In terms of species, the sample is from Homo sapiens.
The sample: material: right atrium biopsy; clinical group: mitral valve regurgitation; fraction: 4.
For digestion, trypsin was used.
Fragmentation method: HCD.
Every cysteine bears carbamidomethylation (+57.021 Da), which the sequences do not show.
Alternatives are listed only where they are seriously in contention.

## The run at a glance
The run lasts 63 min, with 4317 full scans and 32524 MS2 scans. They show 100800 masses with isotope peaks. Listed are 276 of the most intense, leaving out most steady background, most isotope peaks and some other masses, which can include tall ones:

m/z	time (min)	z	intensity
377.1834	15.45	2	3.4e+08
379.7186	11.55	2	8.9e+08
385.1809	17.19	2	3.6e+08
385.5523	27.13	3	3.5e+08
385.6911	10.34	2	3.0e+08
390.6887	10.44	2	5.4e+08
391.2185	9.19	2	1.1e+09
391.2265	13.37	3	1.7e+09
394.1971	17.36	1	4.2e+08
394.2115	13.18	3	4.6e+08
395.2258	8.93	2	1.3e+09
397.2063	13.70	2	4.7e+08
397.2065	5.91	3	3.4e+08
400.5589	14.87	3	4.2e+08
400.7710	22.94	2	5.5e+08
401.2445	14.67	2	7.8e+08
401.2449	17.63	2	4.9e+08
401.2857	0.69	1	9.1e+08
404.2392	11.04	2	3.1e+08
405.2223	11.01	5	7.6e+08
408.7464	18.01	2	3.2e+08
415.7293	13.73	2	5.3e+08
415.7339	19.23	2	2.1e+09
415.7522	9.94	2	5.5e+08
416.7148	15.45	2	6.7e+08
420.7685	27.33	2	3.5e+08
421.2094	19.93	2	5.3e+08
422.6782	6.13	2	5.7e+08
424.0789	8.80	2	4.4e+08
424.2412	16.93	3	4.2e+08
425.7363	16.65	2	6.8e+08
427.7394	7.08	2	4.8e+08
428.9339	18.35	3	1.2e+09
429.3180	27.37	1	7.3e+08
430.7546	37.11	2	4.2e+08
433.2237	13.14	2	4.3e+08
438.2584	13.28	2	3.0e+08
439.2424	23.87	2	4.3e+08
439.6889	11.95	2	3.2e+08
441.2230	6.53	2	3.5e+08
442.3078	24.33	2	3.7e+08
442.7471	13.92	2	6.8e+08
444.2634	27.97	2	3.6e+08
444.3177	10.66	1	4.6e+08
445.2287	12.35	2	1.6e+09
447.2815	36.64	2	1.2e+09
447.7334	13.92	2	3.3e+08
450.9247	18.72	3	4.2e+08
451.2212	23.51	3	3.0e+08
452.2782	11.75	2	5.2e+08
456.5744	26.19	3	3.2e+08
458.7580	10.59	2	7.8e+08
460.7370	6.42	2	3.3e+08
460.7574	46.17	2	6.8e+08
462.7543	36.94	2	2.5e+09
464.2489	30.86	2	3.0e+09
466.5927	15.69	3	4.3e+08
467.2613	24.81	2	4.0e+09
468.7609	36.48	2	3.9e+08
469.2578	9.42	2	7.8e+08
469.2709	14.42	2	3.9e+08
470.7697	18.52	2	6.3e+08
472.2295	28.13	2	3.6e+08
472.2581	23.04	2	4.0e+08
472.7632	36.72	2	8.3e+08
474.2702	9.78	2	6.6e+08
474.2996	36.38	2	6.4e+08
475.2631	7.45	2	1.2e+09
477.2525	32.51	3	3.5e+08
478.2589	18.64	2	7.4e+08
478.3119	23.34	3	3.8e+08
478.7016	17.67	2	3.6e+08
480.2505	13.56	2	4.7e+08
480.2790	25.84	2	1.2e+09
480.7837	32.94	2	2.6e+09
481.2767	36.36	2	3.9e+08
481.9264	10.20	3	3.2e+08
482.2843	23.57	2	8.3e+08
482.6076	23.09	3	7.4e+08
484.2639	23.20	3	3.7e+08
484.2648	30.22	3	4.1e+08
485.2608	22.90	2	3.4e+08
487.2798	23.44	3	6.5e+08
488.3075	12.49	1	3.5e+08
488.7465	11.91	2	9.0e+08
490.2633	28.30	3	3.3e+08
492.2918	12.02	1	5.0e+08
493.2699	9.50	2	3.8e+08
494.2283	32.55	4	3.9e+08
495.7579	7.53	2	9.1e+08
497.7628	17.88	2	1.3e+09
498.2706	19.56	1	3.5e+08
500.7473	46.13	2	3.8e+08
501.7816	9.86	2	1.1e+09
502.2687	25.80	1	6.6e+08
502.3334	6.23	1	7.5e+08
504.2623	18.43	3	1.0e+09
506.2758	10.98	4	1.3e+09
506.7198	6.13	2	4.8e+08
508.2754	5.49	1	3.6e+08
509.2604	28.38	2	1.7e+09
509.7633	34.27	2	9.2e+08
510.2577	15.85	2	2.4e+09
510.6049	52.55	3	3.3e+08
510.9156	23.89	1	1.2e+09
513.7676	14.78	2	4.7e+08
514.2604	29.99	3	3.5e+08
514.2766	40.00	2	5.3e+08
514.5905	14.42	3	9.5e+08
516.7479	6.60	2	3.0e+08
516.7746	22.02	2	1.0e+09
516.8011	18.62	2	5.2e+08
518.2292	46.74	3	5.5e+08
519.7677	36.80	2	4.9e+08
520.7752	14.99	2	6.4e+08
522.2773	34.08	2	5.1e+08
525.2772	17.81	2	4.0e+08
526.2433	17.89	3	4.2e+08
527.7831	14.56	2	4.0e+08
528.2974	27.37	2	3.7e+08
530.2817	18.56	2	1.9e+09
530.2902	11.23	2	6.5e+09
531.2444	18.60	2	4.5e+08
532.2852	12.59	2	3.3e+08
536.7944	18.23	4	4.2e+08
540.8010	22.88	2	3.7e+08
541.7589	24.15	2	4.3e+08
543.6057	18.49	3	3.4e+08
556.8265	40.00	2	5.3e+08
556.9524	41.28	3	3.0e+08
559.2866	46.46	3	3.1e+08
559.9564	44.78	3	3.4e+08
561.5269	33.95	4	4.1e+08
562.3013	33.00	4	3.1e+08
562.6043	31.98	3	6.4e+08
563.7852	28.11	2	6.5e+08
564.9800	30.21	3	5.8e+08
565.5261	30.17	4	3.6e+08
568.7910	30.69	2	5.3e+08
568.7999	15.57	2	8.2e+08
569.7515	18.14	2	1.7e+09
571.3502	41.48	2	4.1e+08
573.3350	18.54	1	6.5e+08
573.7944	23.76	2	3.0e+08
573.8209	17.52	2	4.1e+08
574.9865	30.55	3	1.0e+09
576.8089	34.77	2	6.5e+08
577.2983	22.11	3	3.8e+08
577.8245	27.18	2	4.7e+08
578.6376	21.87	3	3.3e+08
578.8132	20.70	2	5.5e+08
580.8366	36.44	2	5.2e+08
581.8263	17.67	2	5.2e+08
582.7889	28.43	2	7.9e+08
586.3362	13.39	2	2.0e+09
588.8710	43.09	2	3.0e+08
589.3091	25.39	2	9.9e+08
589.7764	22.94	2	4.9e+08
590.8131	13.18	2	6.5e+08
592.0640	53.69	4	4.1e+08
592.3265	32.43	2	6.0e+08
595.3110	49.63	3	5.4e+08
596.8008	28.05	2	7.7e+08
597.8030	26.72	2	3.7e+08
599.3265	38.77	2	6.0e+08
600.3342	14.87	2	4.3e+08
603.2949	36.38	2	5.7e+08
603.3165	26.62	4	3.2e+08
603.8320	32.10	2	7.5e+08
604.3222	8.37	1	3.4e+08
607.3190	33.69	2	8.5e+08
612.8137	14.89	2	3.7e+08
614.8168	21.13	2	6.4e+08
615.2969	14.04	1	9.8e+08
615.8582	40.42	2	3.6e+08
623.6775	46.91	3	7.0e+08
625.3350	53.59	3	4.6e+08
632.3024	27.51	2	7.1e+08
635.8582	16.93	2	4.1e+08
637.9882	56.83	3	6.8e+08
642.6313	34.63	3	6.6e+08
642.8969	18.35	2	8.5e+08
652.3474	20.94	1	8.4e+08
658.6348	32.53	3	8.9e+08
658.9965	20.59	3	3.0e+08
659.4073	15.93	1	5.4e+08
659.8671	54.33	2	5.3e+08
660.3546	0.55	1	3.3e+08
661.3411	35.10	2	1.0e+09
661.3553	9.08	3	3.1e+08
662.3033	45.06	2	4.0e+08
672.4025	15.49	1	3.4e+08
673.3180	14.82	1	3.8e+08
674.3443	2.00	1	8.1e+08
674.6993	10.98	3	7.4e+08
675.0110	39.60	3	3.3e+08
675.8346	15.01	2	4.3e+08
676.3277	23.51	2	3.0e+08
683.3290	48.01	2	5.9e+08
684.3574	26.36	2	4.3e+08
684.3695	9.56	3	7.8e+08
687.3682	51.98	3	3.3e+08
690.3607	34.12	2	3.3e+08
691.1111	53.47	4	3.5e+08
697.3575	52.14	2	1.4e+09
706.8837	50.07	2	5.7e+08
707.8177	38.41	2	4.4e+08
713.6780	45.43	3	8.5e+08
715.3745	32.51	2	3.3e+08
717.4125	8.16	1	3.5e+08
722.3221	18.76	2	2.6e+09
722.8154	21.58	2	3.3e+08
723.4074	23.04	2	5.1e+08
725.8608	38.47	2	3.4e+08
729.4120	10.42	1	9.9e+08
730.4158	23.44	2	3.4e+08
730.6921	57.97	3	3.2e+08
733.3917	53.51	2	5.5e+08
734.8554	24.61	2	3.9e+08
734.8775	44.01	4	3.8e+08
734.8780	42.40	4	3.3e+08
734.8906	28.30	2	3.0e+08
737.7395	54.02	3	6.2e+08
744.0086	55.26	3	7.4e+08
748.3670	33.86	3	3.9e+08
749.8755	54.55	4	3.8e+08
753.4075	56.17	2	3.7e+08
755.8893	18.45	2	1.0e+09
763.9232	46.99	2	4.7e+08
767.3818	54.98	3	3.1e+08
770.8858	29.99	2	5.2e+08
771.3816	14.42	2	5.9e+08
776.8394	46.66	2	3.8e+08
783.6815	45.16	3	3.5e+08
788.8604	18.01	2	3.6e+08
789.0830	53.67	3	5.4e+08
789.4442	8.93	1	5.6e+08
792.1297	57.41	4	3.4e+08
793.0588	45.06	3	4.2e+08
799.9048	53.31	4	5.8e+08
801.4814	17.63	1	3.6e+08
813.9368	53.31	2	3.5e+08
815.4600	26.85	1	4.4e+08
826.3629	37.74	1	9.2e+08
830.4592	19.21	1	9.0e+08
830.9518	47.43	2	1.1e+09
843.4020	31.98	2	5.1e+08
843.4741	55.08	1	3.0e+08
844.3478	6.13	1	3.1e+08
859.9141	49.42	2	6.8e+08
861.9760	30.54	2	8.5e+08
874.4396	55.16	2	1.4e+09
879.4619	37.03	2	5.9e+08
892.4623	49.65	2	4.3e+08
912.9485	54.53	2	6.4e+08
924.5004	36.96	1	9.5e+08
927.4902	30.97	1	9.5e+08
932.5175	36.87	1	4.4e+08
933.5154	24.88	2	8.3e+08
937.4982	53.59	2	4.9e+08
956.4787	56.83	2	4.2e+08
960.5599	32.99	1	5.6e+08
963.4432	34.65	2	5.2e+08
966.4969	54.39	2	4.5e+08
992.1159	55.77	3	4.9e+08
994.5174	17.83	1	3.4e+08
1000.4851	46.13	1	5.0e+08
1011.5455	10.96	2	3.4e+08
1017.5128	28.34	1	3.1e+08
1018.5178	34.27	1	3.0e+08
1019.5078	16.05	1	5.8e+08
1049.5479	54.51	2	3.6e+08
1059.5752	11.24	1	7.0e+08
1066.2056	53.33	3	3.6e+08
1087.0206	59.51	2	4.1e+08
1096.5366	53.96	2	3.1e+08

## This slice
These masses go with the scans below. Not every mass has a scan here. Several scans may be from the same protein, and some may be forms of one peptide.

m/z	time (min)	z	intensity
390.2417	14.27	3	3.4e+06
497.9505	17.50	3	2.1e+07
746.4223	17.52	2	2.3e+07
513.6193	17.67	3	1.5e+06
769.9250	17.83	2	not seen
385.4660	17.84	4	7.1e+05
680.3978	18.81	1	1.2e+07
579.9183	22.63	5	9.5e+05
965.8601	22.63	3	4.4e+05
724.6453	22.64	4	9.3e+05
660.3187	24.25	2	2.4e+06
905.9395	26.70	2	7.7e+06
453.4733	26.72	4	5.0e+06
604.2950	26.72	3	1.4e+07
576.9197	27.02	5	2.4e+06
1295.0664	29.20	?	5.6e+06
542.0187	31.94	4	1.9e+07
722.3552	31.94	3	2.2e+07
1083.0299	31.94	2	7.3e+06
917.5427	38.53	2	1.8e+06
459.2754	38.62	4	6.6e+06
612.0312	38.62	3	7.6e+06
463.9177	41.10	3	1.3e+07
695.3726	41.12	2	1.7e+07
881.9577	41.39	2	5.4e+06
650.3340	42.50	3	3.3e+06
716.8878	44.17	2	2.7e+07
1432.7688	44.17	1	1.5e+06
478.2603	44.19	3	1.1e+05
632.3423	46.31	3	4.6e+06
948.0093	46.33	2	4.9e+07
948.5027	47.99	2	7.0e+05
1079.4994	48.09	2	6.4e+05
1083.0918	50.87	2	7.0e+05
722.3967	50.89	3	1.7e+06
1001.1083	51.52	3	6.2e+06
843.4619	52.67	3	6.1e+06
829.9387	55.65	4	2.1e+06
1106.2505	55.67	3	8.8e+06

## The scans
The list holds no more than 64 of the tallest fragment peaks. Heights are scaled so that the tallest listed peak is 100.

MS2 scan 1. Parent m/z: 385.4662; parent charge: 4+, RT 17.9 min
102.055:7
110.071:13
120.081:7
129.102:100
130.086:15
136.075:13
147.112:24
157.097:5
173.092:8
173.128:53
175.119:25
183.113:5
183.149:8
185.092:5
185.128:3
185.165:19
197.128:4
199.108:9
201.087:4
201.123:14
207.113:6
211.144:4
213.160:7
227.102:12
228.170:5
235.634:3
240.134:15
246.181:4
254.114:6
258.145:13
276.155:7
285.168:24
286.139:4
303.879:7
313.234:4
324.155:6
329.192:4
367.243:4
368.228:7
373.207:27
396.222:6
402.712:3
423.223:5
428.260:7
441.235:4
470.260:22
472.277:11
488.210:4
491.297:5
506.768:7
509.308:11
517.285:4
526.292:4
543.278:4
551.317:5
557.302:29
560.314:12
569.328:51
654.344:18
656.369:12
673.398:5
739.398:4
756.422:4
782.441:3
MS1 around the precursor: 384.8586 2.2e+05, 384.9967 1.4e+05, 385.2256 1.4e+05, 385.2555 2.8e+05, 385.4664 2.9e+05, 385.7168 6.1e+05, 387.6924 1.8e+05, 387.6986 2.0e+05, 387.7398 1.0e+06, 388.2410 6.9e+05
Peptide: EGVKITEKPSPPEK 0.99
Assigned peaks:
a1	102.055
y1-H2O	129.102
y1-NH3	130.086
y1	147.112
b4-NH3++	199.108
y4++	235.634
a3	258.145
y2	276.155
b3	286.139
int(PPE)	324.155
y3	373.207
b4-H2O	396.222
y4	470.260
int(KITE)	472.277
y9++	506.768
b5-H2O	509.308
b10-H2O++	526.292
y6	654.344
b7-H2O	739.398
y7	782.441

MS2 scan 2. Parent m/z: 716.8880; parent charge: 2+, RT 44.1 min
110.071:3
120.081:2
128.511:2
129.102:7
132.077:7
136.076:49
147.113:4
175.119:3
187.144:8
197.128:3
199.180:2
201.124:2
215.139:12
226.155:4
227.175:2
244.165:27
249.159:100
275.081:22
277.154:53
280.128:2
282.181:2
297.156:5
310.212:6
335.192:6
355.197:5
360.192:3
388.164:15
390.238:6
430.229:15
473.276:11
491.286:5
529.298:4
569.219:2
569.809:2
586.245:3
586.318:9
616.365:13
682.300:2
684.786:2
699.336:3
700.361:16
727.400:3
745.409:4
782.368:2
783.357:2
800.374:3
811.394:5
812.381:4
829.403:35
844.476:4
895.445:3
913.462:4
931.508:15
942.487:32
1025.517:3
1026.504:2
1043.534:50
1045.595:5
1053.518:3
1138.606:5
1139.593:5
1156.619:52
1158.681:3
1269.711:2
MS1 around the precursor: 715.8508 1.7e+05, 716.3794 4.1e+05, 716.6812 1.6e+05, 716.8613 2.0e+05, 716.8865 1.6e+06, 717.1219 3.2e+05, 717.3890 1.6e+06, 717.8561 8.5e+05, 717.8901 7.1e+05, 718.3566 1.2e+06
Peptide: YILTIENGVGEPK 0.99
Assigned peaks:
y1-H2O	129.102
imm(Y)	136.076
y1	147.113
int(LT-CO)	187.144
int(LT-H2O)	197.128
int(IL-CO)	199.180
int(LT)	215.139
y2-H2O	226.155
int(IL)	227.175
y2	244.165
a2	249.159
b2	277.154
y3-H2O	355.197
b3	390.238
y4	430.229
b4-H2O	473.276
b4	491.286
y5	529.298
y11-H2O++	569.809
y6	586.318
y7	700.361
y8-H2O	811.394
y8-NH3	812.381
y8	829.403
y9	942.487
y10-H2O	1025.517
y10-NH3	1026.504
y10	1043.534
y11-H2O	1138.606
y11-NH3	1139.593
y11	1156.619
y12	1269.711

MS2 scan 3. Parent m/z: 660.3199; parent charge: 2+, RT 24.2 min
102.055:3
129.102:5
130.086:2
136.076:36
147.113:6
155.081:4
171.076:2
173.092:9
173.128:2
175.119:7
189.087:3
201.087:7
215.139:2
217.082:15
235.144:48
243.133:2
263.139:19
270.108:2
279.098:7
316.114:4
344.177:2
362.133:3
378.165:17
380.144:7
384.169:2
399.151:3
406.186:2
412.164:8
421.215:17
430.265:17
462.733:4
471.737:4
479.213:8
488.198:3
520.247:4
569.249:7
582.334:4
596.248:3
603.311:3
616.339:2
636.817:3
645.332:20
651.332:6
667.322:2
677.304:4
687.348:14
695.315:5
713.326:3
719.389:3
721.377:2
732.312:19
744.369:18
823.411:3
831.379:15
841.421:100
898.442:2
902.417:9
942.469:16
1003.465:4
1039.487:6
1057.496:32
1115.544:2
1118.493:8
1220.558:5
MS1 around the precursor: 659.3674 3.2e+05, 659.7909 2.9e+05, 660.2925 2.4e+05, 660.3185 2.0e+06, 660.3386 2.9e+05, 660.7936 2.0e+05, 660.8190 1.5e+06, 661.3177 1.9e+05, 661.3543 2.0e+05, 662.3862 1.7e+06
Peptide: VYDTPGPCPSVK 0.99
Assigned peaks:
y1-H2O	129.102
y1-NH3	130.086
imm(Y)	136.076
y1	147.113
int(PG)	155.081
int(DT-CO)	189.087
int(DT)	217.082
a2	235.144
b2	263.139
int(YD)	279.098
y6++	344.177
int(YDT-H2O)	362.133
b3	378.165
int(YDT)	380.144
int(PGPC)	412.164
y8++	421.215
y4	430.265
y9-H2O++	462.733
y9++	471.737
b4	479.213
y10-H2O++	520.247
int(PGPCPS)	596.248
y6	687.348
y7	744.369
y8-H2O	823.411
y8	841.421
y9	942.469
y10-H2O	1039.487
y10	1057.496
y11	1220.558
Probably mixed in: AEDTAVYYCAR (2+), giving y1 175.119, b2 201.087, b3 316.114, y3 406.186, b5 488.198, y4 569.249, y5 732.312, y6 831.379, y7 902.417, y8 1003.465, y9 1118.493

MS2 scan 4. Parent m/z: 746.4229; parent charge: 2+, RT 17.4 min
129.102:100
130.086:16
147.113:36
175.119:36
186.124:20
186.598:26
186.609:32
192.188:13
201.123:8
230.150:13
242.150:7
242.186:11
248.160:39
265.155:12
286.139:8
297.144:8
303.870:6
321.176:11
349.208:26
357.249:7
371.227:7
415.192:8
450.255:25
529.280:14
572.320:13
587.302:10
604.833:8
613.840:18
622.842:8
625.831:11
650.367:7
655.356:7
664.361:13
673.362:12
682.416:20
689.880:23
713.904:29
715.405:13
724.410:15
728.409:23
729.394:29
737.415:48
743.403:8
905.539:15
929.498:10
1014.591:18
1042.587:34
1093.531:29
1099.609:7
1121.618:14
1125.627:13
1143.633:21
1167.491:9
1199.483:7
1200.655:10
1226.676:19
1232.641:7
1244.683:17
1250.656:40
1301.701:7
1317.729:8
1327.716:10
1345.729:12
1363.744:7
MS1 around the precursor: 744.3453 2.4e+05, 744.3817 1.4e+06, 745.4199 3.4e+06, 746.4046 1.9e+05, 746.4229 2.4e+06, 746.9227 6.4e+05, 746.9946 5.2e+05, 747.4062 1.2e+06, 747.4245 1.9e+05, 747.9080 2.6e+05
Peptide: LKETDRVSITTTK 0.99
Assigned peaks:
y1-H2O	129.102
y1-NH3	130.086
y1	147.113
int(SI)	201.123
y2-H2O	230.150
b2	242.186
y2	248.160
y3	349.208
b3	371.227
y4	450.255
b10++	572.320
b5	587.302
b11-H2O++	613.840
b11++	622.842
y11++	625.831
y6	650.367
b12-H2O++	664.361
b12++	673.362
y12++	689.880
a6	715.405
precursor-H2O++	737.415
b6	743.403
y8	905.539
b8	929.498
a9	1014.591
b9	1042.587
y10	1121.618
b10-H2O	1125.627
b10	1143.633
b11-H2O	1226.676
y11-H2O	1232.641
b11	1244.683
y11	1250.656
a12	1317.729
b12-H2O	1327.716
b12	1345.729

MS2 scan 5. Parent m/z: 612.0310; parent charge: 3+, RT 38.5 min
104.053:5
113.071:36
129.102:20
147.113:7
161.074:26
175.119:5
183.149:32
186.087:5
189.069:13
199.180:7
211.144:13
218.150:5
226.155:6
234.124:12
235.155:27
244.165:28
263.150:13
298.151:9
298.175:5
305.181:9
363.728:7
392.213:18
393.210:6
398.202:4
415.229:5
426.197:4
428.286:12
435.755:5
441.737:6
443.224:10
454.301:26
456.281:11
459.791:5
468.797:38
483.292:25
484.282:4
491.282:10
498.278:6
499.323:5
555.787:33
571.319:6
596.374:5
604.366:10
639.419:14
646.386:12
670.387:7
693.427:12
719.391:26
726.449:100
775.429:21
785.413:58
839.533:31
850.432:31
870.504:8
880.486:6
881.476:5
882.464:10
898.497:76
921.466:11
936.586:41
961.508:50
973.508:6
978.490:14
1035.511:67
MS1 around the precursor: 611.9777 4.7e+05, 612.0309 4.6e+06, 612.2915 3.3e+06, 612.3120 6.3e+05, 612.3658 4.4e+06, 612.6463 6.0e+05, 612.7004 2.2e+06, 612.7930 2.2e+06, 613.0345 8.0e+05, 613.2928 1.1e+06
Peptide: AGSNLKVDIPISGKPLPK 0.99
Assigned peaks:
y1-H2O	129.102
y1	147.113
int(IP-CO)	183.149
int(IP)	211.144
y2-H2O	226.155
y2	244.165
int(PIS)	298.175
y7++	363.728
b8++	393.210
a5	415.229
b5-NH3	426.197
b5	443.224
y4	454.301
int(LKVD)	456.281
y9-H2O++	459.791
y9++	468.797
int(PISGK)	483.292
b10++	498.278
b6	571.319
y6	639.419
b7	670.387
y7	726.449
b8	785.413
y8	839.533
a9	870.504
b9-H2O	880.486
b9-NH3	881.476
b9	898.497
y9	936.586
Probably mixed in: GMGGAMDLVSSAK (2+), giving b2 189.069, y2 218.150, y3 305.181, y4 392.213, y5 491.282, y6 604.366, y7 719.391, y8 850.432, y9 921.466, y10 978.490, y11 1035.511

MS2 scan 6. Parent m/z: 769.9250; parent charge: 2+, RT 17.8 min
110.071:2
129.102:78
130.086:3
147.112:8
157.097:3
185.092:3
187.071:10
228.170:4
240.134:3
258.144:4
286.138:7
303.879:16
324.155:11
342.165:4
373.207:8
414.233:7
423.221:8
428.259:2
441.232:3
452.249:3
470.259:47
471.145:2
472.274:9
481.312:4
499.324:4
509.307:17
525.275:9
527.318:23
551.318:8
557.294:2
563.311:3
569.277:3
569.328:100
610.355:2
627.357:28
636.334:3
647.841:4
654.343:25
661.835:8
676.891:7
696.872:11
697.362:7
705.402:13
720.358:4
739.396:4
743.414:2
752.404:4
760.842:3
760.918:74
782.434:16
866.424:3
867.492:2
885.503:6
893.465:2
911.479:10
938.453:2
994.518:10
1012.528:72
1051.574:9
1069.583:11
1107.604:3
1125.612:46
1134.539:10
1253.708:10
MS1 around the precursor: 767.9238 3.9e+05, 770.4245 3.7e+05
The same neutral mass as scan 1, in a different charge state and at about the same time. Shared peaks include that scan's b3, y1, y3, y4, y6 and y7.
Peptide: EGVKITEKPSPPEK 0.99
Assigned peaks:
y1-H2O	129.102
y1-NH3	130.086
y1	147.112
int(GV)	157.097
int(PS)	185.092
b2	187.071
int(VK)	228.170
a3	258.144
b3	286.138
int(PPE)	324.155
y3	373.207
b4	414.233
y4-H2O	452.249
y4	470.259
int(KITE)	472.274
a5	499.324
b5-H2O	509.307
b5	527.318
y5	557.294
y10++	563.311
b6-H2O	610.355
y11++	627.357
y6-H2O	636.334
y6	654.343
y12++	676.891
b13++	696.872
y13++	705.402
b7-H2O	739.396
precursor-H2O++	760.918
y7	782.434
b8-H2O	867.492
b8	885.503
y8-H2O	893.465
y8	911.479
y9-H2O	994.518
y9	1012.528
b10-H2O	1051.574
b10	1069.583
y10-H2O	1107.604
y10	1125.612
y11	1253.708

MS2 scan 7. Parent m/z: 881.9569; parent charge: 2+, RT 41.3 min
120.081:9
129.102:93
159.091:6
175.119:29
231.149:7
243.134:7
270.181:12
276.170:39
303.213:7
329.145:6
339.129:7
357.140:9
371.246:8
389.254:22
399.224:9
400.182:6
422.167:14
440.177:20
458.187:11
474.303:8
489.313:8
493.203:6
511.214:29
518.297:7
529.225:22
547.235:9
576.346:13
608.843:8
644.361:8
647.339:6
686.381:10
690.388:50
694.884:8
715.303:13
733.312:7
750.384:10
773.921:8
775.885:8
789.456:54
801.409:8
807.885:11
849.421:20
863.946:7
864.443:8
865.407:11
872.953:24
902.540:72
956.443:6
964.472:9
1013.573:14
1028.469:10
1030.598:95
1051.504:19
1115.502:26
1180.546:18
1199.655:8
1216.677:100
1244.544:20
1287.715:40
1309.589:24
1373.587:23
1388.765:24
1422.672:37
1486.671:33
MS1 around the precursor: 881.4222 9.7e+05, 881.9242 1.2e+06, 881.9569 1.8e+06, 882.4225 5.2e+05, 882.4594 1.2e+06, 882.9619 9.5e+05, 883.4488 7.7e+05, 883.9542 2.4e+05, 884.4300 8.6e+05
Peptide: ESGTTAWQLVNSSVKR 0.99
Assigned peaks:
imm(W)	159.091
y1	175.119
y2	303.213
b4-H2O	357.140
b5-H2O	458.187
y4	489.313
b6-H2O	529.225
b6	547.235
y5	576.346
y10++	608.843
y11++	644.361
y6	690.388
y12++	694.884
b7-H2O	715.303
b7	733.312
y14++	773.921
y7	789.456
precursor-H2O++	872.953
y8	902.540
b9-H2O	956.443
y9-NH3	1013.573
y9	1030.598
y10-NH3	1199.655
y10	1216.677
y11	1287.715
y12	1388.765

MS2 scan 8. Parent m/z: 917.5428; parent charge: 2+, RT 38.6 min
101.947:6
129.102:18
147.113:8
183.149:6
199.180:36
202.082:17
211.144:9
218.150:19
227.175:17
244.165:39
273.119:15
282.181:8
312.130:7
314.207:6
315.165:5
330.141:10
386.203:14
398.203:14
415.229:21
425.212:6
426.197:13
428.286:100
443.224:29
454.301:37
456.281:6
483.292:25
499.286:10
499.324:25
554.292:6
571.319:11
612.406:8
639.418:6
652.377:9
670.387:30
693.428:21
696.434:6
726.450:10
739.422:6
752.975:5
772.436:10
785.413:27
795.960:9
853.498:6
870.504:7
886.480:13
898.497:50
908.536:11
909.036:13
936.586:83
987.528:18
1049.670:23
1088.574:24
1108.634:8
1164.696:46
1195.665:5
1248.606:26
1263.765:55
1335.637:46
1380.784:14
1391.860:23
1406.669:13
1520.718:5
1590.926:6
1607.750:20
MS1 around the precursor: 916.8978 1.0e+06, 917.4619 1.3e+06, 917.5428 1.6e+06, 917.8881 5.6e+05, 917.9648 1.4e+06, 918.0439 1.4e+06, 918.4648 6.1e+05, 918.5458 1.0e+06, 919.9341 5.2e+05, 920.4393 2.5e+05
Same neutral mass as scan 5, in a different charge state and at about the same time. Shared peaks include that scan's b8, b9, y1, y2, y4, y6, y7 and y9.
Peptide: AGSNLKVDIPISGKPLPK 0.99
Assigned peaks:
y1-H2O	129.102
y1	147.113
int(IP-CO)	183.149
int(SN)	202.082
int(IP)	211.144
y2	244.165
b4-H2O	312.130
int(SNL)	315.165
b4	330.141
a5	415.229
b5-H2O	425.212
b5-NH3	426.197
b5	443.224
y4	454.301
int(LKVD)	456.281
int(PISGK)	483.292
b6-NH3	554.292
b6	571.319
y6	639.418
b7-H2O	652.377
b7	670.387
y13++	696.434
y7	726.450
b15++	739.422
y14++	752.975
b8	785.413
b16++	795.960
a9	870.504
b9	898.497
precursor-H2O++	908.536
precursor-NH3++	909.036
y9	936.586
y10	1049.670
b11	1108.634
y11	1164.696
b12	1195.665
y12	1263.765
b14	1380.784
y13	1391.860
b16	1590.926
Probably mixed in: IISNASCTTNCLAPLAK (2+), giving y2 218.150, b2 227.175, b3 314.207, y4 428.286, b5 499.286, y5 499.324, y6 612.406, y7 772.436, y8 886.480, y9 987.528, y10 1088.574, y11 1248.606, y12 1335.637, y13 1406.669, y14 1520.718, y15 1607.750

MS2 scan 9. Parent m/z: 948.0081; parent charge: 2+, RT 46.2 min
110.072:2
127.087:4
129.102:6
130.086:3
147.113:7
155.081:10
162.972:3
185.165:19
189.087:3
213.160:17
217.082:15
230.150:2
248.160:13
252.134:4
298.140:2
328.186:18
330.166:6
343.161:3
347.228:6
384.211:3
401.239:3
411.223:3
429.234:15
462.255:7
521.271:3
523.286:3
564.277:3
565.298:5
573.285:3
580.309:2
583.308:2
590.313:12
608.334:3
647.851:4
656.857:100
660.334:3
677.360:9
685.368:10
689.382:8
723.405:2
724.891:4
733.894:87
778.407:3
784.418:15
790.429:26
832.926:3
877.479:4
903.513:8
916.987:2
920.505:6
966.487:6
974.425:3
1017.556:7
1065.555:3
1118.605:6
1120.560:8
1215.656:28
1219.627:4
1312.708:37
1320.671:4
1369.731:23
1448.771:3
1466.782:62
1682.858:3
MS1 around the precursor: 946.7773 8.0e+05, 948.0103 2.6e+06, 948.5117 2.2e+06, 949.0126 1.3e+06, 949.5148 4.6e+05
Peptide: VLDTPGPPTNITVQDVTK 0.99
Assigned peaks:
int(PG-CO)	127.087
y1-H2O	129.102
y1-NH3	130.086
y1	147.113
int(PG)	155.081
a2	185.165
int(DT-CO)	189.087
b2	213.160
int(DT)	217.082
y2-H2O	230.150
y2	248.160
int(PGP)	252.134
b3	328.186
int(LDT)	330.166
int(VQD)	343.161
y3	347.228
a4	401.239
b4-H2O	411.223
b4	429.234
y4	462.255
int(PPTNI)	523.286
int(PGPPTN)	564.277
b6-H2O	565.298
y5-NH3	573.285
b6	583.308
y5	590.313
y11++	608.334
y12-H2O++	647.851
y12++	656.857
y13++	685.368
y6	689.382
y14-H2O++	724.891
y14++	733.894
y15++	784.418
y7	790.429
y16-H2O++	832.926
y8	903.513
y9	1017.556
y10	1118.605
y11	1215.656
y12	1312.708
y13	1369.731
y14-H2O	1448.771
y14	1466.782
y16	1682.858

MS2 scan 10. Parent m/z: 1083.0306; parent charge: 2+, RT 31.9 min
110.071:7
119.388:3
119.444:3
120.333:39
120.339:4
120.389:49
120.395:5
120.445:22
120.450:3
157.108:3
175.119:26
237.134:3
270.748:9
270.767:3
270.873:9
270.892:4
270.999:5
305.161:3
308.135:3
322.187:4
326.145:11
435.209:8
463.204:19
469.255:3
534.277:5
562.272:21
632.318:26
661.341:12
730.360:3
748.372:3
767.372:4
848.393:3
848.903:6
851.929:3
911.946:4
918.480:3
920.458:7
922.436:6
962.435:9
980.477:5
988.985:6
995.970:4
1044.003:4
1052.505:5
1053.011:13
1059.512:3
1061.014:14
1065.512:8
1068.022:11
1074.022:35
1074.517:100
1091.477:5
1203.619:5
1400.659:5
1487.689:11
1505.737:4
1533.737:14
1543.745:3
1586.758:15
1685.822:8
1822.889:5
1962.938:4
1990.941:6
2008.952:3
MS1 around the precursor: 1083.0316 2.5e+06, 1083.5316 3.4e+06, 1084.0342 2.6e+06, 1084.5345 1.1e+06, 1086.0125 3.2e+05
Peptide: STHHVVSGLRENSEYFFR 0.99
Assigned peaks:
imm(H)	110.071
y1-H2O	157.108
y1	175.119
int(HV)	237.134
y2-NH3	305.161
b3-H2O	308.135
y2	322.187
b3	326.145
a4	435.209
b4	463.204
y3	469.255
a5	534.277
b5	562.272
y4	632.318
b6	661.341
b7-H2O	730.360
b7	748.372
b14++	767.372
y6	848.393
b15++	848.903
y14++	851.929
y15-NH3++	911.946
b9	918.480
y15++	920.458
b16++	922.436
y7	962.435
y16-NH3++	980.477
y16++	988.985
b17++	995.970
precursor-H2O++	1074.022
precursor-NH3++	1074.517
y8	1091.477
b11	1203.619
y11-NH3	1400.659
y12-NH3	1487.689
a14	1505.737
b14	1533.737
y13-NH3	1586.758
y14-NH3	1685.822
y15-NH3	1822.889
a17	1962.938
b17	1990.941

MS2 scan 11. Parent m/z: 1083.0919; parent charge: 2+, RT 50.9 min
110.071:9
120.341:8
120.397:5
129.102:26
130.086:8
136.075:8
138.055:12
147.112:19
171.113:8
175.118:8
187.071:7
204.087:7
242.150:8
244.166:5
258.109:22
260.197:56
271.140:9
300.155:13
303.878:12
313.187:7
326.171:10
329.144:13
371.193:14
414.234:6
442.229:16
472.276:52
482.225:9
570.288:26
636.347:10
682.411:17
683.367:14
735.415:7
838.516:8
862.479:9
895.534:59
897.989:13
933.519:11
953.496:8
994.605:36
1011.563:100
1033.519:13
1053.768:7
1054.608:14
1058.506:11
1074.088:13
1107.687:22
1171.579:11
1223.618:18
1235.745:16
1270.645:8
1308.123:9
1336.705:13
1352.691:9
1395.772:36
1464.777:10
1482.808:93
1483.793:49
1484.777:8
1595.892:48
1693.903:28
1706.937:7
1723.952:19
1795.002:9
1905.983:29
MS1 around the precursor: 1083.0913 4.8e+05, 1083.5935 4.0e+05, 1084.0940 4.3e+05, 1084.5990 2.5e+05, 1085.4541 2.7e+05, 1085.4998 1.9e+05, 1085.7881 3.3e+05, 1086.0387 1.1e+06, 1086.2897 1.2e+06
Peptide: LGEAAQLSCQIVGRPLPDIK 0.99
Assigned peaks:
y1-H2O	129.102
y1-NH3	130.086
y1	147.112
b2	171.113
int(GE)	187.071
int(QL)	242.150
int(GEA)	258.109
y2	260.197
int(AAQ)	271.140
b3	300.155
int(AQL)	313.187
int(LPD)	326.171
int(GEAA)	329.144
b4	371.193
a5	414.234
b5	442.229
y4	472.276
b6	570.288
y6	682.411
b7	683.367
y7	838.516
y15++	862.479
y8	895.534
y17++	933.519
b18++	953.496
y9	994.605
precursor-H2O++	1074.088
y10	1107.687
b11	1171.579
y11	1235.745
b12	1270.645
y12	1395.772
y13	1482.808
y14	1595.892
b16	1693.903
y15-NH3	1706.937
y15	1723.952
y16	1795.002
b18	1905.983

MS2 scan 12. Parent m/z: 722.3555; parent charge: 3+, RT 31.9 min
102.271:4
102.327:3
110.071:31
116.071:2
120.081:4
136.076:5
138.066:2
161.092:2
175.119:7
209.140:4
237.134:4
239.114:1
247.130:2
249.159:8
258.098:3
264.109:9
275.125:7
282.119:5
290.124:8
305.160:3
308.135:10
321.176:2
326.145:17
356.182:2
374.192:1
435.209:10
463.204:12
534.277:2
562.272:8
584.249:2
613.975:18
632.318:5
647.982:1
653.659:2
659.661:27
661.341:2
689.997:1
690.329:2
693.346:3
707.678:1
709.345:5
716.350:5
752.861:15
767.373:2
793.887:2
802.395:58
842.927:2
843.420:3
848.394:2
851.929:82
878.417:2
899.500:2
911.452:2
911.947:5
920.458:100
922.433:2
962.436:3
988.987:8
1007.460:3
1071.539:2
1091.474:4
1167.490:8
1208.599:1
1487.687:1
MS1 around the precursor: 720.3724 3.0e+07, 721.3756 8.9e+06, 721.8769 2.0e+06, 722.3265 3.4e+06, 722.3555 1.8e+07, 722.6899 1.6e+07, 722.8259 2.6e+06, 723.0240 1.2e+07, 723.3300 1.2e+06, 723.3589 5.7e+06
Same neutral mass as scan 10, at another charge and at about the same time. The peaks in common include scan 10's y1, y4, y6, y7, y8, y14++, y15++ and y16++.
Peptide: STHHVVSGLRENSEYFFR 0.99
Assigned peaks:
imm(H)	110.071
imm(F)	120.081
imm(Y)	136.076
a2	161.092
y1	175.119
int(HV-CO)	209.140
int(HV)	237.134
int(TH)	239.114
int(HH-CO)	247.130
int(HH)	275.125
y2-NH3	305.160
b3-H2O	308.135
b3	326.145
int(HHV)	374.192
a4	435.209
b4	463.204
a5	534.277
b5	562.272
y15+++	613.975
y4	632.318
y16+++	659.661
b6	661.341
y17+++	693.346
y11++	709.345
precursor-H2O+++	716.350
y12++	752.861
b14++	767.373
y13-NH3++	793.887
y13++	802.395
y14-H2O++	842.927
y14-NH3++	843.420
y6	848.394
y14++	851.929
y15-H2O++	911.452
y15-NH3++	911.947
y15++	920.458
b16++	922.433
y7	962.436
y16++	988.987
y8	1091.474
y12-NH3	1487.687
Probably mixed in: YICENQDSISSK (2+), giving y3 321.176, y8 878.417, y9 1007.460, y10 1167.490

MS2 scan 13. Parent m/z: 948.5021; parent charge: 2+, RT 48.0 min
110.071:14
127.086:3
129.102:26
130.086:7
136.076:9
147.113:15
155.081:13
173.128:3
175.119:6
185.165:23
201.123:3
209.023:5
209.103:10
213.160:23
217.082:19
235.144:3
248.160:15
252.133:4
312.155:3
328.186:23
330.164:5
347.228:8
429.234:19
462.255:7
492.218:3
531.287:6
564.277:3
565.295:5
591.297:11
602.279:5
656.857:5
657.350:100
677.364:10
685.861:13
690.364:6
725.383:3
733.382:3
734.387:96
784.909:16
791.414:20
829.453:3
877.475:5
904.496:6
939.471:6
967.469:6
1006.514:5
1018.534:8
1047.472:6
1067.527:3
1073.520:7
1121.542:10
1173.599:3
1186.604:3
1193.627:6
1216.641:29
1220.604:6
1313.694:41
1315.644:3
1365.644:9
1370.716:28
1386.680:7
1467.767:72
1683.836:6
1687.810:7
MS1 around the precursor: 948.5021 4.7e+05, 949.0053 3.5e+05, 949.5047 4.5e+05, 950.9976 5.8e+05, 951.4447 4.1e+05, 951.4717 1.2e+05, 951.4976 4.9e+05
Relative to scan 9, the neutral mass is about 0.99 Da heavier. Shared peaks include that scan's b2, b3, b4, y1, y2, y3 and y4. Shifted by that mass: scan 9's y5 to 591.297, y6 to 690.364, y7 to 791.414, y8 to 904.496, y9 to 1018.534.
Peptide: VLDTPGPPTNITVQ[Deamidated]DVTK 0.99
Assigned peaks:
int(PG-CO)	127.086
y1-H2O	129.102
y1-NH3	130.086
y1	147.113
int(PG)	155.081
int(TV-CO)	173.128
a2	185.165
int(TV)	201.123
b2	213.160
int(DT)	217.082
y2	248.160
int(PGP)	252.133
int(LDT-H2O)	312.155
b3	328.186
int(LDT)	330.164
y3	347.228
b4	429.234
y4	462.255
int(PGPPTN)	564.277
b6-H2O	565.295
y5	591.297
y12++	657.350
y13++	685.861
y6	690.364
y14-H2O++	725.383
y14++	734.387
y15++	784.909
y7	791.414
y8	904.496
y9	1018.534
y11	1216.641
y12	1313.694
y13	1370.716
y14	1467.767
y16	1683.836

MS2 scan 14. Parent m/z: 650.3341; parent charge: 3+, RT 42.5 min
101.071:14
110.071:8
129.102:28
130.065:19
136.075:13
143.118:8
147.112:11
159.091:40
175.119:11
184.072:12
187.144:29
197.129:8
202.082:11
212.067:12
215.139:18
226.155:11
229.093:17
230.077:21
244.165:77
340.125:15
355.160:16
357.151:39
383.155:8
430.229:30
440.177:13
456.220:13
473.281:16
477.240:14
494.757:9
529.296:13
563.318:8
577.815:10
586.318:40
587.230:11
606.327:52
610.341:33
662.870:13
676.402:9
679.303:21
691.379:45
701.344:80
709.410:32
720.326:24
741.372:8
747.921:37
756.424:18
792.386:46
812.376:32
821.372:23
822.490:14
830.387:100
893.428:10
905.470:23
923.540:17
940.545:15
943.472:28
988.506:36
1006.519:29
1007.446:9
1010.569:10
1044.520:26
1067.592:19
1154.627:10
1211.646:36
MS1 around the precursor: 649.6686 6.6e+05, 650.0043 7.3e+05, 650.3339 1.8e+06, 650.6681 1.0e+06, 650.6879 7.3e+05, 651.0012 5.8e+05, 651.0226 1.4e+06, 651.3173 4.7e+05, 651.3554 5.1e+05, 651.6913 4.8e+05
Compared with scan 2, the neutral mass is about 516.22 Da heavier. Recurring here: that scan's y1, y2, y4, y5 and y6.
Peptide: NDTGKYILTIEN[Deamidated]GVGEPK 0.99
Assigned peaks:
y1-H2O	129.102
imm(Y)	136.075
y1	147.112
int(LT-CO)	187.144
int(LT-H2O)	197.129
a2	202.082
b2-H2O	212.067
int(LT)	215.139
y2-H2O	226.155
b2	230.077
y2	244.165
y4	430.229
b9-H2O++	494.757
y5	529.296
y6	586.318
b6	679.303
y7	701.344
b7	792.386
y8-H2O	812.376
y8	830.387
b17-NH3++	893.428
b8	905.470
y9	943.472
b9-H2O	988.506
b9	1006.519
y10	1044.520

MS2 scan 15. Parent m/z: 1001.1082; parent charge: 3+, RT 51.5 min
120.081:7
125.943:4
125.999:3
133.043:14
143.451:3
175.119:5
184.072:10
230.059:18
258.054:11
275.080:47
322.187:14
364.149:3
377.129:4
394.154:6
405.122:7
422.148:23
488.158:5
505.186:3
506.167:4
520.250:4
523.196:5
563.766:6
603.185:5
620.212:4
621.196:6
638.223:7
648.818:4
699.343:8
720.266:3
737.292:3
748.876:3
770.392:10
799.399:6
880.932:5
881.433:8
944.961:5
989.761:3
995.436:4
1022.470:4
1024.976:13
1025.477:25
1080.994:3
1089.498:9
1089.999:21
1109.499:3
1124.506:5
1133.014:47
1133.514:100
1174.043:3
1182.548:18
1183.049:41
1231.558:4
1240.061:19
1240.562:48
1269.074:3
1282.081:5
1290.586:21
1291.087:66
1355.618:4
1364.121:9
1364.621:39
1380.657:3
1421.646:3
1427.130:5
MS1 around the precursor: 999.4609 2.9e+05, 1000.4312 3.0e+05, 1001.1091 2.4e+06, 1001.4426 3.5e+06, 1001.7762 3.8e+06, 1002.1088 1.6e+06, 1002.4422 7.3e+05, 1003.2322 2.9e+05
Peptide: CNFTDVSECQYTVTGLSPGDRYEFR 0.99
Assigned peaks:
imm(F)	120.081
a1	133.043
y1	175.119
b2-NH3	258.054
b2	275.080
y2	322.187
int(FTD)	364.149
a3	394.154
b3-NH3	405.122
b3	422.148
b4-H2O	505.186
b4-NH3	506.167
y8++	520.250
b4	523.196
y9++	563.766
b5-H2O	620.212
b5-NH3	621.196
b5	638.223
y11++	648.818
y12++	699.343
b6-NH3	720.266
b6	737.292
y13++	748.876
y5	770.392
y14++	799.399
y15++	880.932
y15++ isotope	881.433
y16++	944.961
precursor-NH3+++	995.436
y8-NH3	1022.470
y17++	1024.976
y17++ isotope	1025.477
y18-NH3++	1080.994
y18++	1089.498
y18++ isotope	1089.999
y9-NH3	1109.499
y19-NH3++	1124.506
y19++	1133.014
y19++ isotope	1133.514
y20-NH3++	1174.043
y20++	1182.548
y20++ isotope	1183.049
y21-NH3++	1231.558
y21++	1240.061
y21++ isotope	1240.562
y22-NH3++	1282.081
y22++	1290.586
y23++	1364.121
y12-NH3	1380.657

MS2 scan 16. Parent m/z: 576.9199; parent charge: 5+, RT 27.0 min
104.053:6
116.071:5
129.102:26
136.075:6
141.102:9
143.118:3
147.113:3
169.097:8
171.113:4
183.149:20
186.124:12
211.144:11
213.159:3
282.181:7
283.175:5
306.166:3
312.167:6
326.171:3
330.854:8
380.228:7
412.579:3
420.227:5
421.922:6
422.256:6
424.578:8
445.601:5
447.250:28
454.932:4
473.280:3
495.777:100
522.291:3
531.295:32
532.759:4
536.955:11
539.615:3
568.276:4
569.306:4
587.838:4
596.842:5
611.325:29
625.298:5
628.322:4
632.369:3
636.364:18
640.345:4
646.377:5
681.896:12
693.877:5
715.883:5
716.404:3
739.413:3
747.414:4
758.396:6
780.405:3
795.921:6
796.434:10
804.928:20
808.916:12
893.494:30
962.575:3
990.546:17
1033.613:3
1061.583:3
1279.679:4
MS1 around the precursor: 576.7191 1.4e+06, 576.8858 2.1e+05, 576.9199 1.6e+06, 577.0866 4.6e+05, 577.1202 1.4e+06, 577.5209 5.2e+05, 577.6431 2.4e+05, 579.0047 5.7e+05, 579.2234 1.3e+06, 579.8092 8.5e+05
Peptide: GSGKPSRPSKPIVAMDPIAPPGKPQNPR at M+1 0.90
Assigned peaks:
imm(M)	104.053
int(AP-CO)	141.102
int(VA-CO)	143.118
int(AP)	169.097
int(VA)	171.113
int(PI-CO)	183.149
int(GK)	186.124
int(PI)	211.144
int(IV)	213.159
int(PIA)	282.181
int(GKP)	283.175
y5++	306.166
b4-H2O	312.167
int(DPI)	326.171
y9+++	330.854
int(PPGK)	380.228
y12+++	424.578
y8++	447.250
b14+++	454.932
y9++	495.777
y10++	531.295
b16+++	536.955
b17+++	569.306
y11++	587.838
b12++	596.842
y5	611.325
y12++	636.364
b13++	646.377
b14++	681.896
y13++	693.877
y6	739.413
b15++	747.414
b16-H2O++	795.921
y7	796.434
b16++	804.928
y8	893.494
y9	990.546
y10	1061.583

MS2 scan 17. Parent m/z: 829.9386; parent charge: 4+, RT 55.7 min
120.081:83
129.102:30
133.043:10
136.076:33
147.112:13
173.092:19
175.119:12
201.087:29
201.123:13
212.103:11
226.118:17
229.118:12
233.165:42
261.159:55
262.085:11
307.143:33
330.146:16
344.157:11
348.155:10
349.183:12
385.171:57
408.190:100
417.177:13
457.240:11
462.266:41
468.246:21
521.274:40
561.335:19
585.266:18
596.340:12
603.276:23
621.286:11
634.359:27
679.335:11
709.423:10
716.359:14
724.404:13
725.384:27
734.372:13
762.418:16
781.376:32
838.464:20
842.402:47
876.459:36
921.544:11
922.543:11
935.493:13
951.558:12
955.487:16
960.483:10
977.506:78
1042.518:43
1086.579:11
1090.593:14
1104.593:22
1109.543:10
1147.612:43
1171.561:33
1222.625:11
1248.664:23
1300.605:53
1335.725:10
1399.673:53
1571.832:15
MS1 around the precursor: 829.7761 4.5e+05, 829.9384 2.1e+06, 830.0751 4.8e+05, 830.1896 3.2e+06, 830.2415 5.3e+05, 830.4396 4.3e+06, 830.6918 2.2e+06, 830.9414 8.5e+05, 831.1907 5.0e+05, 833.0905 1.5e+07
Peptide: EAFSSVIIKEPQIEPTADLTGITNQLITCK 0.99
Assigned peaks:
imm(F)	120.081
y1-H2O	129.102
imm(C(cam))	133.043
y1	147.112
a2	173.092
b2	201.087
int(DL-CO)	201.123
int(PQ)	226.118
int(DL)	229.118
int(TC)	262.085
y2	307.143
b3-H2O	330.146
int(TNQ)	344.157
b3	348.155
int(PTAD)	385.171
y3	408.190
b4-H2O	417.177
int(ITNQ)	457.240
int(EPQI)	468.246
y4	521.274
b6-H2O	603.276
b6	621.286
y5	634.359
b7-H2O	716.359
b7	734.372
y6	762.418
y7	876.459
y8-NH3	960.483
y8	977.506
b10-H2O	1086.579
y9	1090.593
b10	1104.593
y10	1147.612
y11	1248.664
b14	1571.832

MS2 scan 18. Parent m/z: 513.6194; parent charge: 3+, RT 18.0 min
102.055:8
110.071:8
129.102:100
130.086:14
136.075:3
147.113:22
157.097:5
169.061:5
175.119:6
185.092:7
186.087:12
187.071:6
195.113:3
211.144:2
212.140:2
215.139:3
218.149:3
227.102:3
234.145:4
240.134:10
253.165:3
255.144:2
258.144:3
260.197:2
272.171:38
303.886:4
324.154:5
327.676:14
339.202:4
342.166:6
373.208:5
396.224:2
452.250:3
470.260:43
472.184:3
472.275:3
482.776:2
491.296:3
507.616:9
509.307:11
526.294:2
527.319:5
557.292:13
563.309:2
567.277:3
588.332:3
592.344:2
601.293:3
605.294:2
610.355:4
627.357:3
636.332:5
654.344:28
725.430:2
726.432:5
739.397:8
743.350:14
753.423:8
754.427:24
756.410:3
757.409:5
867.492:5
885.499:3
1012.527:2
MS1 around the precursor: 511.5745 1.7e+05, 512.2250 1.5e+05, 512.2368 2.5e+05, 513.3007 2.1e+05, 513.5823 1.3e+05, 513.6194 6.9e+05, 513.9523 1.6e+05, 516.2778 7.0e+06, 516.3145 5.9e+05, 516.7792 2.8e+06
Same neutral mass as scan 1, in a different charge state and at about the same time. Shared peaks include scan 1's y1, y3, y4 and y6.
Peptide: EGVKITEKPSPPEK 0.99
Assigned peaks:
a1	102.055
y1-H2O	129.102
y1-NH3	130.086
y1	147.113
int(GV)	157.097
b2-H2O	169.061
int(PS)	185.092
b2	187.071
int(PP)	195.113
int(IT)	215.139
int(PE)	227.102
a3	258.144
int(PPE)	324.154
y6++	327.676
y3	373.208
b4-H2O	396.224
y4-H2O	452.250
y4	470.260
int(KITE)	472.275
b9-H2O++	482.776
precursor-H2O+++	507.616
b5-H2O	509.307
b10-H2O++	526.294
b5	527.319
y5	557.292
y10++	563.309
b6-H2O	610.355
y11++	627.357
y6-H2O	636.332
y6	654.344
b7-H2O	739.397
b7	757.409
b8-H2O	867.492
b8	885.499
y9	1012.527

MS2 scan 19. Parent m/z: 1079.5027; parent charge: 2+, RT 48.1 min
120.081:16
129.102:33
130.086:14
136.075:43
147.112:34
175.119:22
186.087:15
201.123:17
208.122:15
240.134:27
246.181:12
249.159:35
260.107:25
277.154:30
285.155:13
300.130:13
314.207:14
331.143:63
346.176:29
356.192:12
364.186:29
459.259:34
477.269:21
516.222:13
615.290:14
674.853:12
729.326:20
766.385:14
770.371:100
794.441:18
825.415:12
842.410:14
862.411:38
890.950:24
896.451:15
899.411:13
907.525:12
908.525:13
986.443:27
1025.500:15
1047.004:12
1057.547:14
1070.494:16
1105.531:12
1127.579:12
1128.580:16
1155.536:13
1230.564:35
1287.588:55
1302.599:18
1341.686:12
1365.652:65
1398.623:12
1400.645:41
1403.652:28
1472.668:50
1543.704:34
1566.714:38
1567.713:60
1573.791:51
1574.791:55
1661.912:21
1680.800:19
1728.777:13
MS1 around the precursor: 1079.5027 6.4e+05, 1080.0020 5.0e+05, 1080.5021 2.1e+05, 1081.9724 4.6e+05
Peptide: VCAVNAAGQGPFSEPSEFYK 0.99
Assigned peaks:
imm(F)	120.081
y1-H2O	129.102
y1-NH3	130.086
imm(Y)	136.075
y1	147.112
b2	260.107
int(AVN)	285.155
b3	331.143
int(AVNA)	356.192
b6	615.290
y6	770.371
y7	899.411
y8	986.443
precursor-H2O++	1070.494
y10	1230.564
y11	1287.588
y12-NH3	1398.623
y13	1472.668
y14	1543.704
y16	1728.777

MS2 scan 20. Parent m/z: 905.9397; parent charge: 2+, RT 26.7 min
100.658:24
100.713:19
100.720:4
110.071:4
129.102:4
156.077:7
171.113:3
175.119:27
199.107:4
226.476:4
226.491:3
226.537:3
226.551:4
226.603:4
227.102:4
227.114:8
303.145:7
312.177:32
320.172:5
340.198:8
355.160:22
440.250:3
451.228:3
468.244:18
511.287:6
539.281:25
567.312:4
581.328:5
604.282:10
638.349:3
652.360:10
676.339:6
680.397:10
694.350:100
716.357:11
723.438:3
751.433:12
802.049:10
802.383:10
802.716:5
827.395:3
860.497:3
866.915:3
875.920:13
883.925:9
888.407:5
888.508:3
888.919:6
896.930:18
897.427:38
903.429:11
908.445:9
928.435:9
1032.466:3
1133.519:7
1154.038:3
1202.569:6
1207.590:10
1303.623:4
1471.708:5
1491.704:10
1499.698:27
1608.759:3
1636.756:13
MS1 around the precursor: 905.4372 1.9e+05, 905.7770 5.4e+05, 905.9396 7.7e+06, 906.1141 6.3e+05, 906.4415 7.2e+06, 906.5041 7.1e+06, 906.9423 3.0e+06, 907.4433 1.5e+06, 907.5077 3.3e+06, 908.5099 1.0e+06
Peptide: YRSTGLTEGLEYEHR 0.99
Assigned peaks:
imm(H)	110.071
y1	175.119
b2-NH3	303.145
y2	312.177
b2	320.172
y4	604.282
precursor-H2O++	896.930
precursor-NH3++	897.427
y7	903.429
b8	908.445
y8	1032.466
y9	1133.519
b11	1207.590
y11	1303.623
a13	1471.708
y13	1491.704
b13	1499.698
a14	1608.759
b14	1636.756

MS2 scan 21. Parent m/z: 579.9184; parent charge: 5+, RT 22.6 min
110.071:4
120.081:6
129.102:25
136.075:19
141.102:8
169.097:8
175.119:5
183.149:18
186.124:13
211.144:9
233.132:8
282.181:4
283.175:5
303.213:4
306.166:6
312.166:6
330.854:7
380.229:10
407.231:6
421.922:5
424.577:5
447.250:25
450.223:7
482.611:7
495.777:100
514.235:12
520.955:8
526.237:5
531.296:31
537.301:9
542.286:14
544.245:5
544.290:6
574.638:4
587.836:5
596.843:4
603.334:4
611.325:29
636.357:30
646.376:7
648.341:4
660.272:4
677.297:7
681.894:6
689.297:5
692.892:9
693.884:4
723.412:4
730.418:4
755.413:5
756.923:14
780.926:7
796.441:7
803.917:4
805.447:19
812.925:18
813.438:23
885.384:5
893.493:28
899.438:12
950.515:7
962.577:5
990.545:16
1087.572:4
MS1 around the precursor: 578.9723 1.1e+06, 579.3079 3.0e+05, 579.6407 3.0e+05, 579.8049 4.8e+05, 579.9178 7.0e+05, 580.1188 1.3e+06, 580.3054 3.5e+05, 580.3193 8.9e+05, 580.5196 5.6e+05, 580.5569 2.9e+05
Peptide: GSGKPSRPSKPIVAM[Oxidation]DPIAPPGKPQNPR 0.90
Assigned peaks:
int(AP-CO)	141.102
int(AP)	169.097
y1	175.119
int(PI-CO)	183.149
int(GK)	186.124
int(PI)	211.144
int(PIA)	282.181
int(GKP)	283.175
y5++	306.166
b4-H2O	312.166
y9+++	330.854
int(PPGK)	380.229
y12+++	424.577
y8++	447.250
y9++	495.777
y10++	531.296
b16+++	542.286
b17+++	574.638
y11++	587.836
b12++	596.843
y5	611.325
y12++	636.357
b13++	646.376
b14++	681.894
b15++	755.413
y7	796.441
b16-H2O++	803.917
b16++	812.925
y8	893.493
y9	990.545

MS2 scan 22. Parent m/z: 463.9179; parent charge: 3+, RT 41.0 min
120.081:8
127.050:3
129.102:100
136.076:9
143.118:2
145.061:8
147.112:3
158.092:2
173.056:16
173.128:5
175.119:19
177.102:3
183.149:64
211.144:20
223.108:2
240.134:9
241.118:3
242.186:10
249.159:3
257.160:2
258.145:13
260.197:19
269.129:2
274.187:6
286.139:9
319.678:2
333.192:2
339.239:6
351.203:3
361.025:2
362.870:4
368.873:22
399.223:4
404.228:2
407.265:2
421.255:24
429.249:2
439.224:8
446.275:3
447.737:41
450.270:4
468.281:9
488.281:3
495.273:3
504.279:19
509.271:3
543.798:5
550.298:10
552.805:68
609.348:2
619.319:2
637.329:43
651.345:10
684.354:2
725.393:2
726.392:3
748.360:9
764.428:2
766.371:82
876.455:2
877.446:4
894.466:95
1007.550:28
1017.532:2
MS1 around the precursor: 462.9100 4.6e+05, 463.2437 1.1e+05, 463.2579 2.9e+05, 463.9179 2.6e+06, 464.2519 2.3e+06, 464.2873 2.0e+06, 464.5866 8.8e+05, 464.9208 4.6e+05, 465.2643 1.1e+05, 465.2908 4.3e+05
Peptide: DGLPLKESEFVR 0.99
Assigned peaks:
imm(F)	120.081
a2	145.061
y1-NH3	158.092
b2	173.056
y1	175.119
int(LP-CO)	183.149
int(LP)	211.144
int(LK)	242.186
y2-NH3	257.160
a3	258.145
y2	274.187
b3	286.139
int(PLK)	339.239
y9+++	368.873
y3-NH3	404.228
y3	421.255
y7-NH3++	439.224
y7++	447.737
int(PLKE)	468.281
y8-H2O++	495.273
y8++	504.279
y9-H2O++	543.798
y4	550.298
y9++	552.805
y10++	609.348
y5-H2O	619.319
y5	637.329
int(PLKESE)	684.354
y6-H2O	748.360
y6	766.371
y7-H2O	876.455
y7-NH3	877.446
y7	894.466
y8	1007.550

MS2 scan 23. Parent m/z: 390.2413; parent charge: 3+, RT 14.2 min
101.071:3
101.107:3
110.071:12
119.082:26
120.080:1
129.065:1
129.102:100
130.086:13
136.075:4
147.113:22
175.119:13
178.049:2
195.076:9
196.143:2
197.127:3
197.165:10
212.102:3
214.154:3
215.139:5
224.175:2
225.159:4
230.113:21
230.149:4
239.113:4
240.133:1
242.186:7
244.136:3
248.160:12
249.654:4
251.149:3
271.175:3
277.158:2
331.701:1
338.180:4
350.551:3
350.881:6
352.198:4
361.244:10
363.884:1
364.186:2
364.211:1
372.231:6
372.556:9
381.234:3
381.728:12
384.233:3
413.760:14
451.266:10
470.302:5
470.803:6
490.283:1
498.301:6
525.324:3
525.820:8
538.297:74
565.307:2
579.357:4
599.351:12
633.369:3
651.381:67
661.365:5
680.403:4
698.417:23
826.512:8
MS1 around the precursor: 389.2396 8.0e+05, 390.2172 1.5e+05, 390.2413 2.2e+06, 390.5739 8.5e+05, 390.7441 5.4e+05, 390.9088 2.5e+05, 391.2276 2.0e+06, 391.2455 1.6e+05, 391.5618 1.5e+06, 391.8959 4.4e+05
Peptide: TQIKVTHLTK 0.99
Assigned peaks:
imm(Q)	101.071
imm(K)	101.107
imm(H)	110.071
y1-H2O	129.102
y1-NH3	130.086
y1	147.113
b2-H2O	212.102
b2	230.113
y2-H2O	230.149
y2	248.160
y4++	249.654
int(VTH)	338.180
int(THL)	352.198
y3	361.244
precursor-H2O+++	384.233
y7++	413.760
int(VTHL)	451.266
y8++	470.302
y8++ isotope	470.803
y4	498.301
y9-H2O++	525.324
y9-NH3++	525.820
y5	599.351
y6-H2O	680.403
y6	698.417
y7	826.512

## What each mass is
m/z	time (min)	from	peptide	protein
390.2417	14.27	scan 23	TQIKVTHLTK	TTN
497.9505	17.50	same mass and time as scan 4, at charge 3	LKETDRVSITTTK	TTN
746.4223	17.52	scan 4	LKETDRVSITTTK	TTN
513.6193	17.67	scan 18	EGVKITEKPSPPEK	TTN
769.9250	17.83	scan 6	EGVKITEKPSPPEK	TTN
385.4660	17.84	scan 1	EGVKITEKPSPPEK	TTN
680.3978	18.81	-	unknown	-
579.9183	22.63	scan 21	GSGKPSRPSKPIVAM[Oxidation]DPIAPPGKPQNPR	TTN
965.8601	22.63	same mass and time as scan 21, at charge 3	GSGKPSRPSKPIVAM[Oxidation]DPIAPPGKPQNPR	TTN
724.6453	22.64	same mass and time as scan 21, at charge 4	GSGKPSRPSKPIVAM[Oxidation]DPIAPPGKPQNPR	TTN
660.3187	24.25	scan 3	VYDTPGPCPSVK	TTN
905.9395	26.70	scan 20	YRSTGLTEGLEYEHR	TTN
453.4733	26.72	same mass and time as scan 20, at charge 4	YRSTGLTEGLEYEHR	TTN
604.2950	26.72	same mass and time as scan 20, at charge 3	YRSTGLTEGLEYEHR	TTN
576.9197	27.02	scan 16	GSGKPSRPSKPIVAMDPIAPPGKPQNPR at M+1	TTN
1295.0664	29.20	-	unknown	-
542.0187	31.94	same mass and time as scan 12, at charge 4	STHHVVSGLRENSEYFFR	TTN
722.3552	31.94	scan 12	STHHVVSGLRENSEYFFR	TTN
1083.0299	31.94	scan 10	STHHVVSGLRENSEYFFR	TTN
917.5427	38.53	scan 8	AGSNLKVDIPISGKPLPK	TTN
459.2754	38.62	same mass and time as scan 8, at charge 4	AGSNLKVDIPISGKPLPK	TTN
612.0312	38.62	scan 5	AGSNLKVDIPISGKPLPK	TTN
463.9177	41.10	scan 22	DGLPLKESEFVR	TTN
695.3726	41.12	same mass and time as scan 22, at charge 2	DGLPLKESEFVR	TTN
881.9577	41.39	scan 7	ESGTTAWQLVNSSVKR	TTN
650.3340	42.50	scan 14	NDTGKYILTIEN[Deamidated]GVGEPK	TTN
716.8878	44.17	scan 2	YILTIENGVGEPK	TTN
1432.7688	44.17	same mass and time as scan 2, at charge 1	YILTIENGVGEPK	TTN
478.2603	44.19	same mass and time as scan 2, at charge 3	YILTIENGVGEPK	TTN
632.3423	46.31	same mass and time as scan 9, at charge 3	VLDTPGPPTNITVQDVTK	TTN
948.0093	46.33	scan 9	VLDTPGPPTNITVQDVTK	TTN
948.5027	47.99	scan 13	VLDTPGPPTNITVQ[Deamidated]DVTK	TTN
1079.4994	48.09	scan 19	VCAVNAAGQGPFSEPSEFYK	TTN
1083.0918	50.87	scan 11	LGEAAQLSCQIVGRPLPDIK	TTN
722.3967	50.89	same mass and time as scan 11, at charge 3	LGEAAQLSCQIVGRPLPDIK	TTN
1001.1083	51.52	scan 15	CNFTDVSECQYTVTGLSPGDRYEFR	TTN
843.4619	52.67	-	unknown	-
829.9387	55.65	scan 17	EAFSSVIIKEPQIEPTADLTGITNQLITCK	TTN
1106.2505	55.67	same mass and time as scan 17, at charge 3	EAFSSVIIKEPQIEPTADLTGITNQLITCK	TTN

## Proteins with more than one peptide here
- Scans 1, 2, 3, 4, 5, 6, 7, 8, 9, 10, 11, 12, 13, 14, 15, 16, 17, 18, 19, 20, 21, 22 and 23: 17 peptides of Titin (TTN, Q8WZ42). These scans cover residues 27201-27218, 27294-27307, 27356-27373, 27417-27434, 28067-28086, 28264-28281, 28527-28538, 28830-28854, 29558-29587, 29615-29627, 29709-29734, 30461-30472, 30918-30932, 30940-30967 and 31473-31492 of its 34350 residues.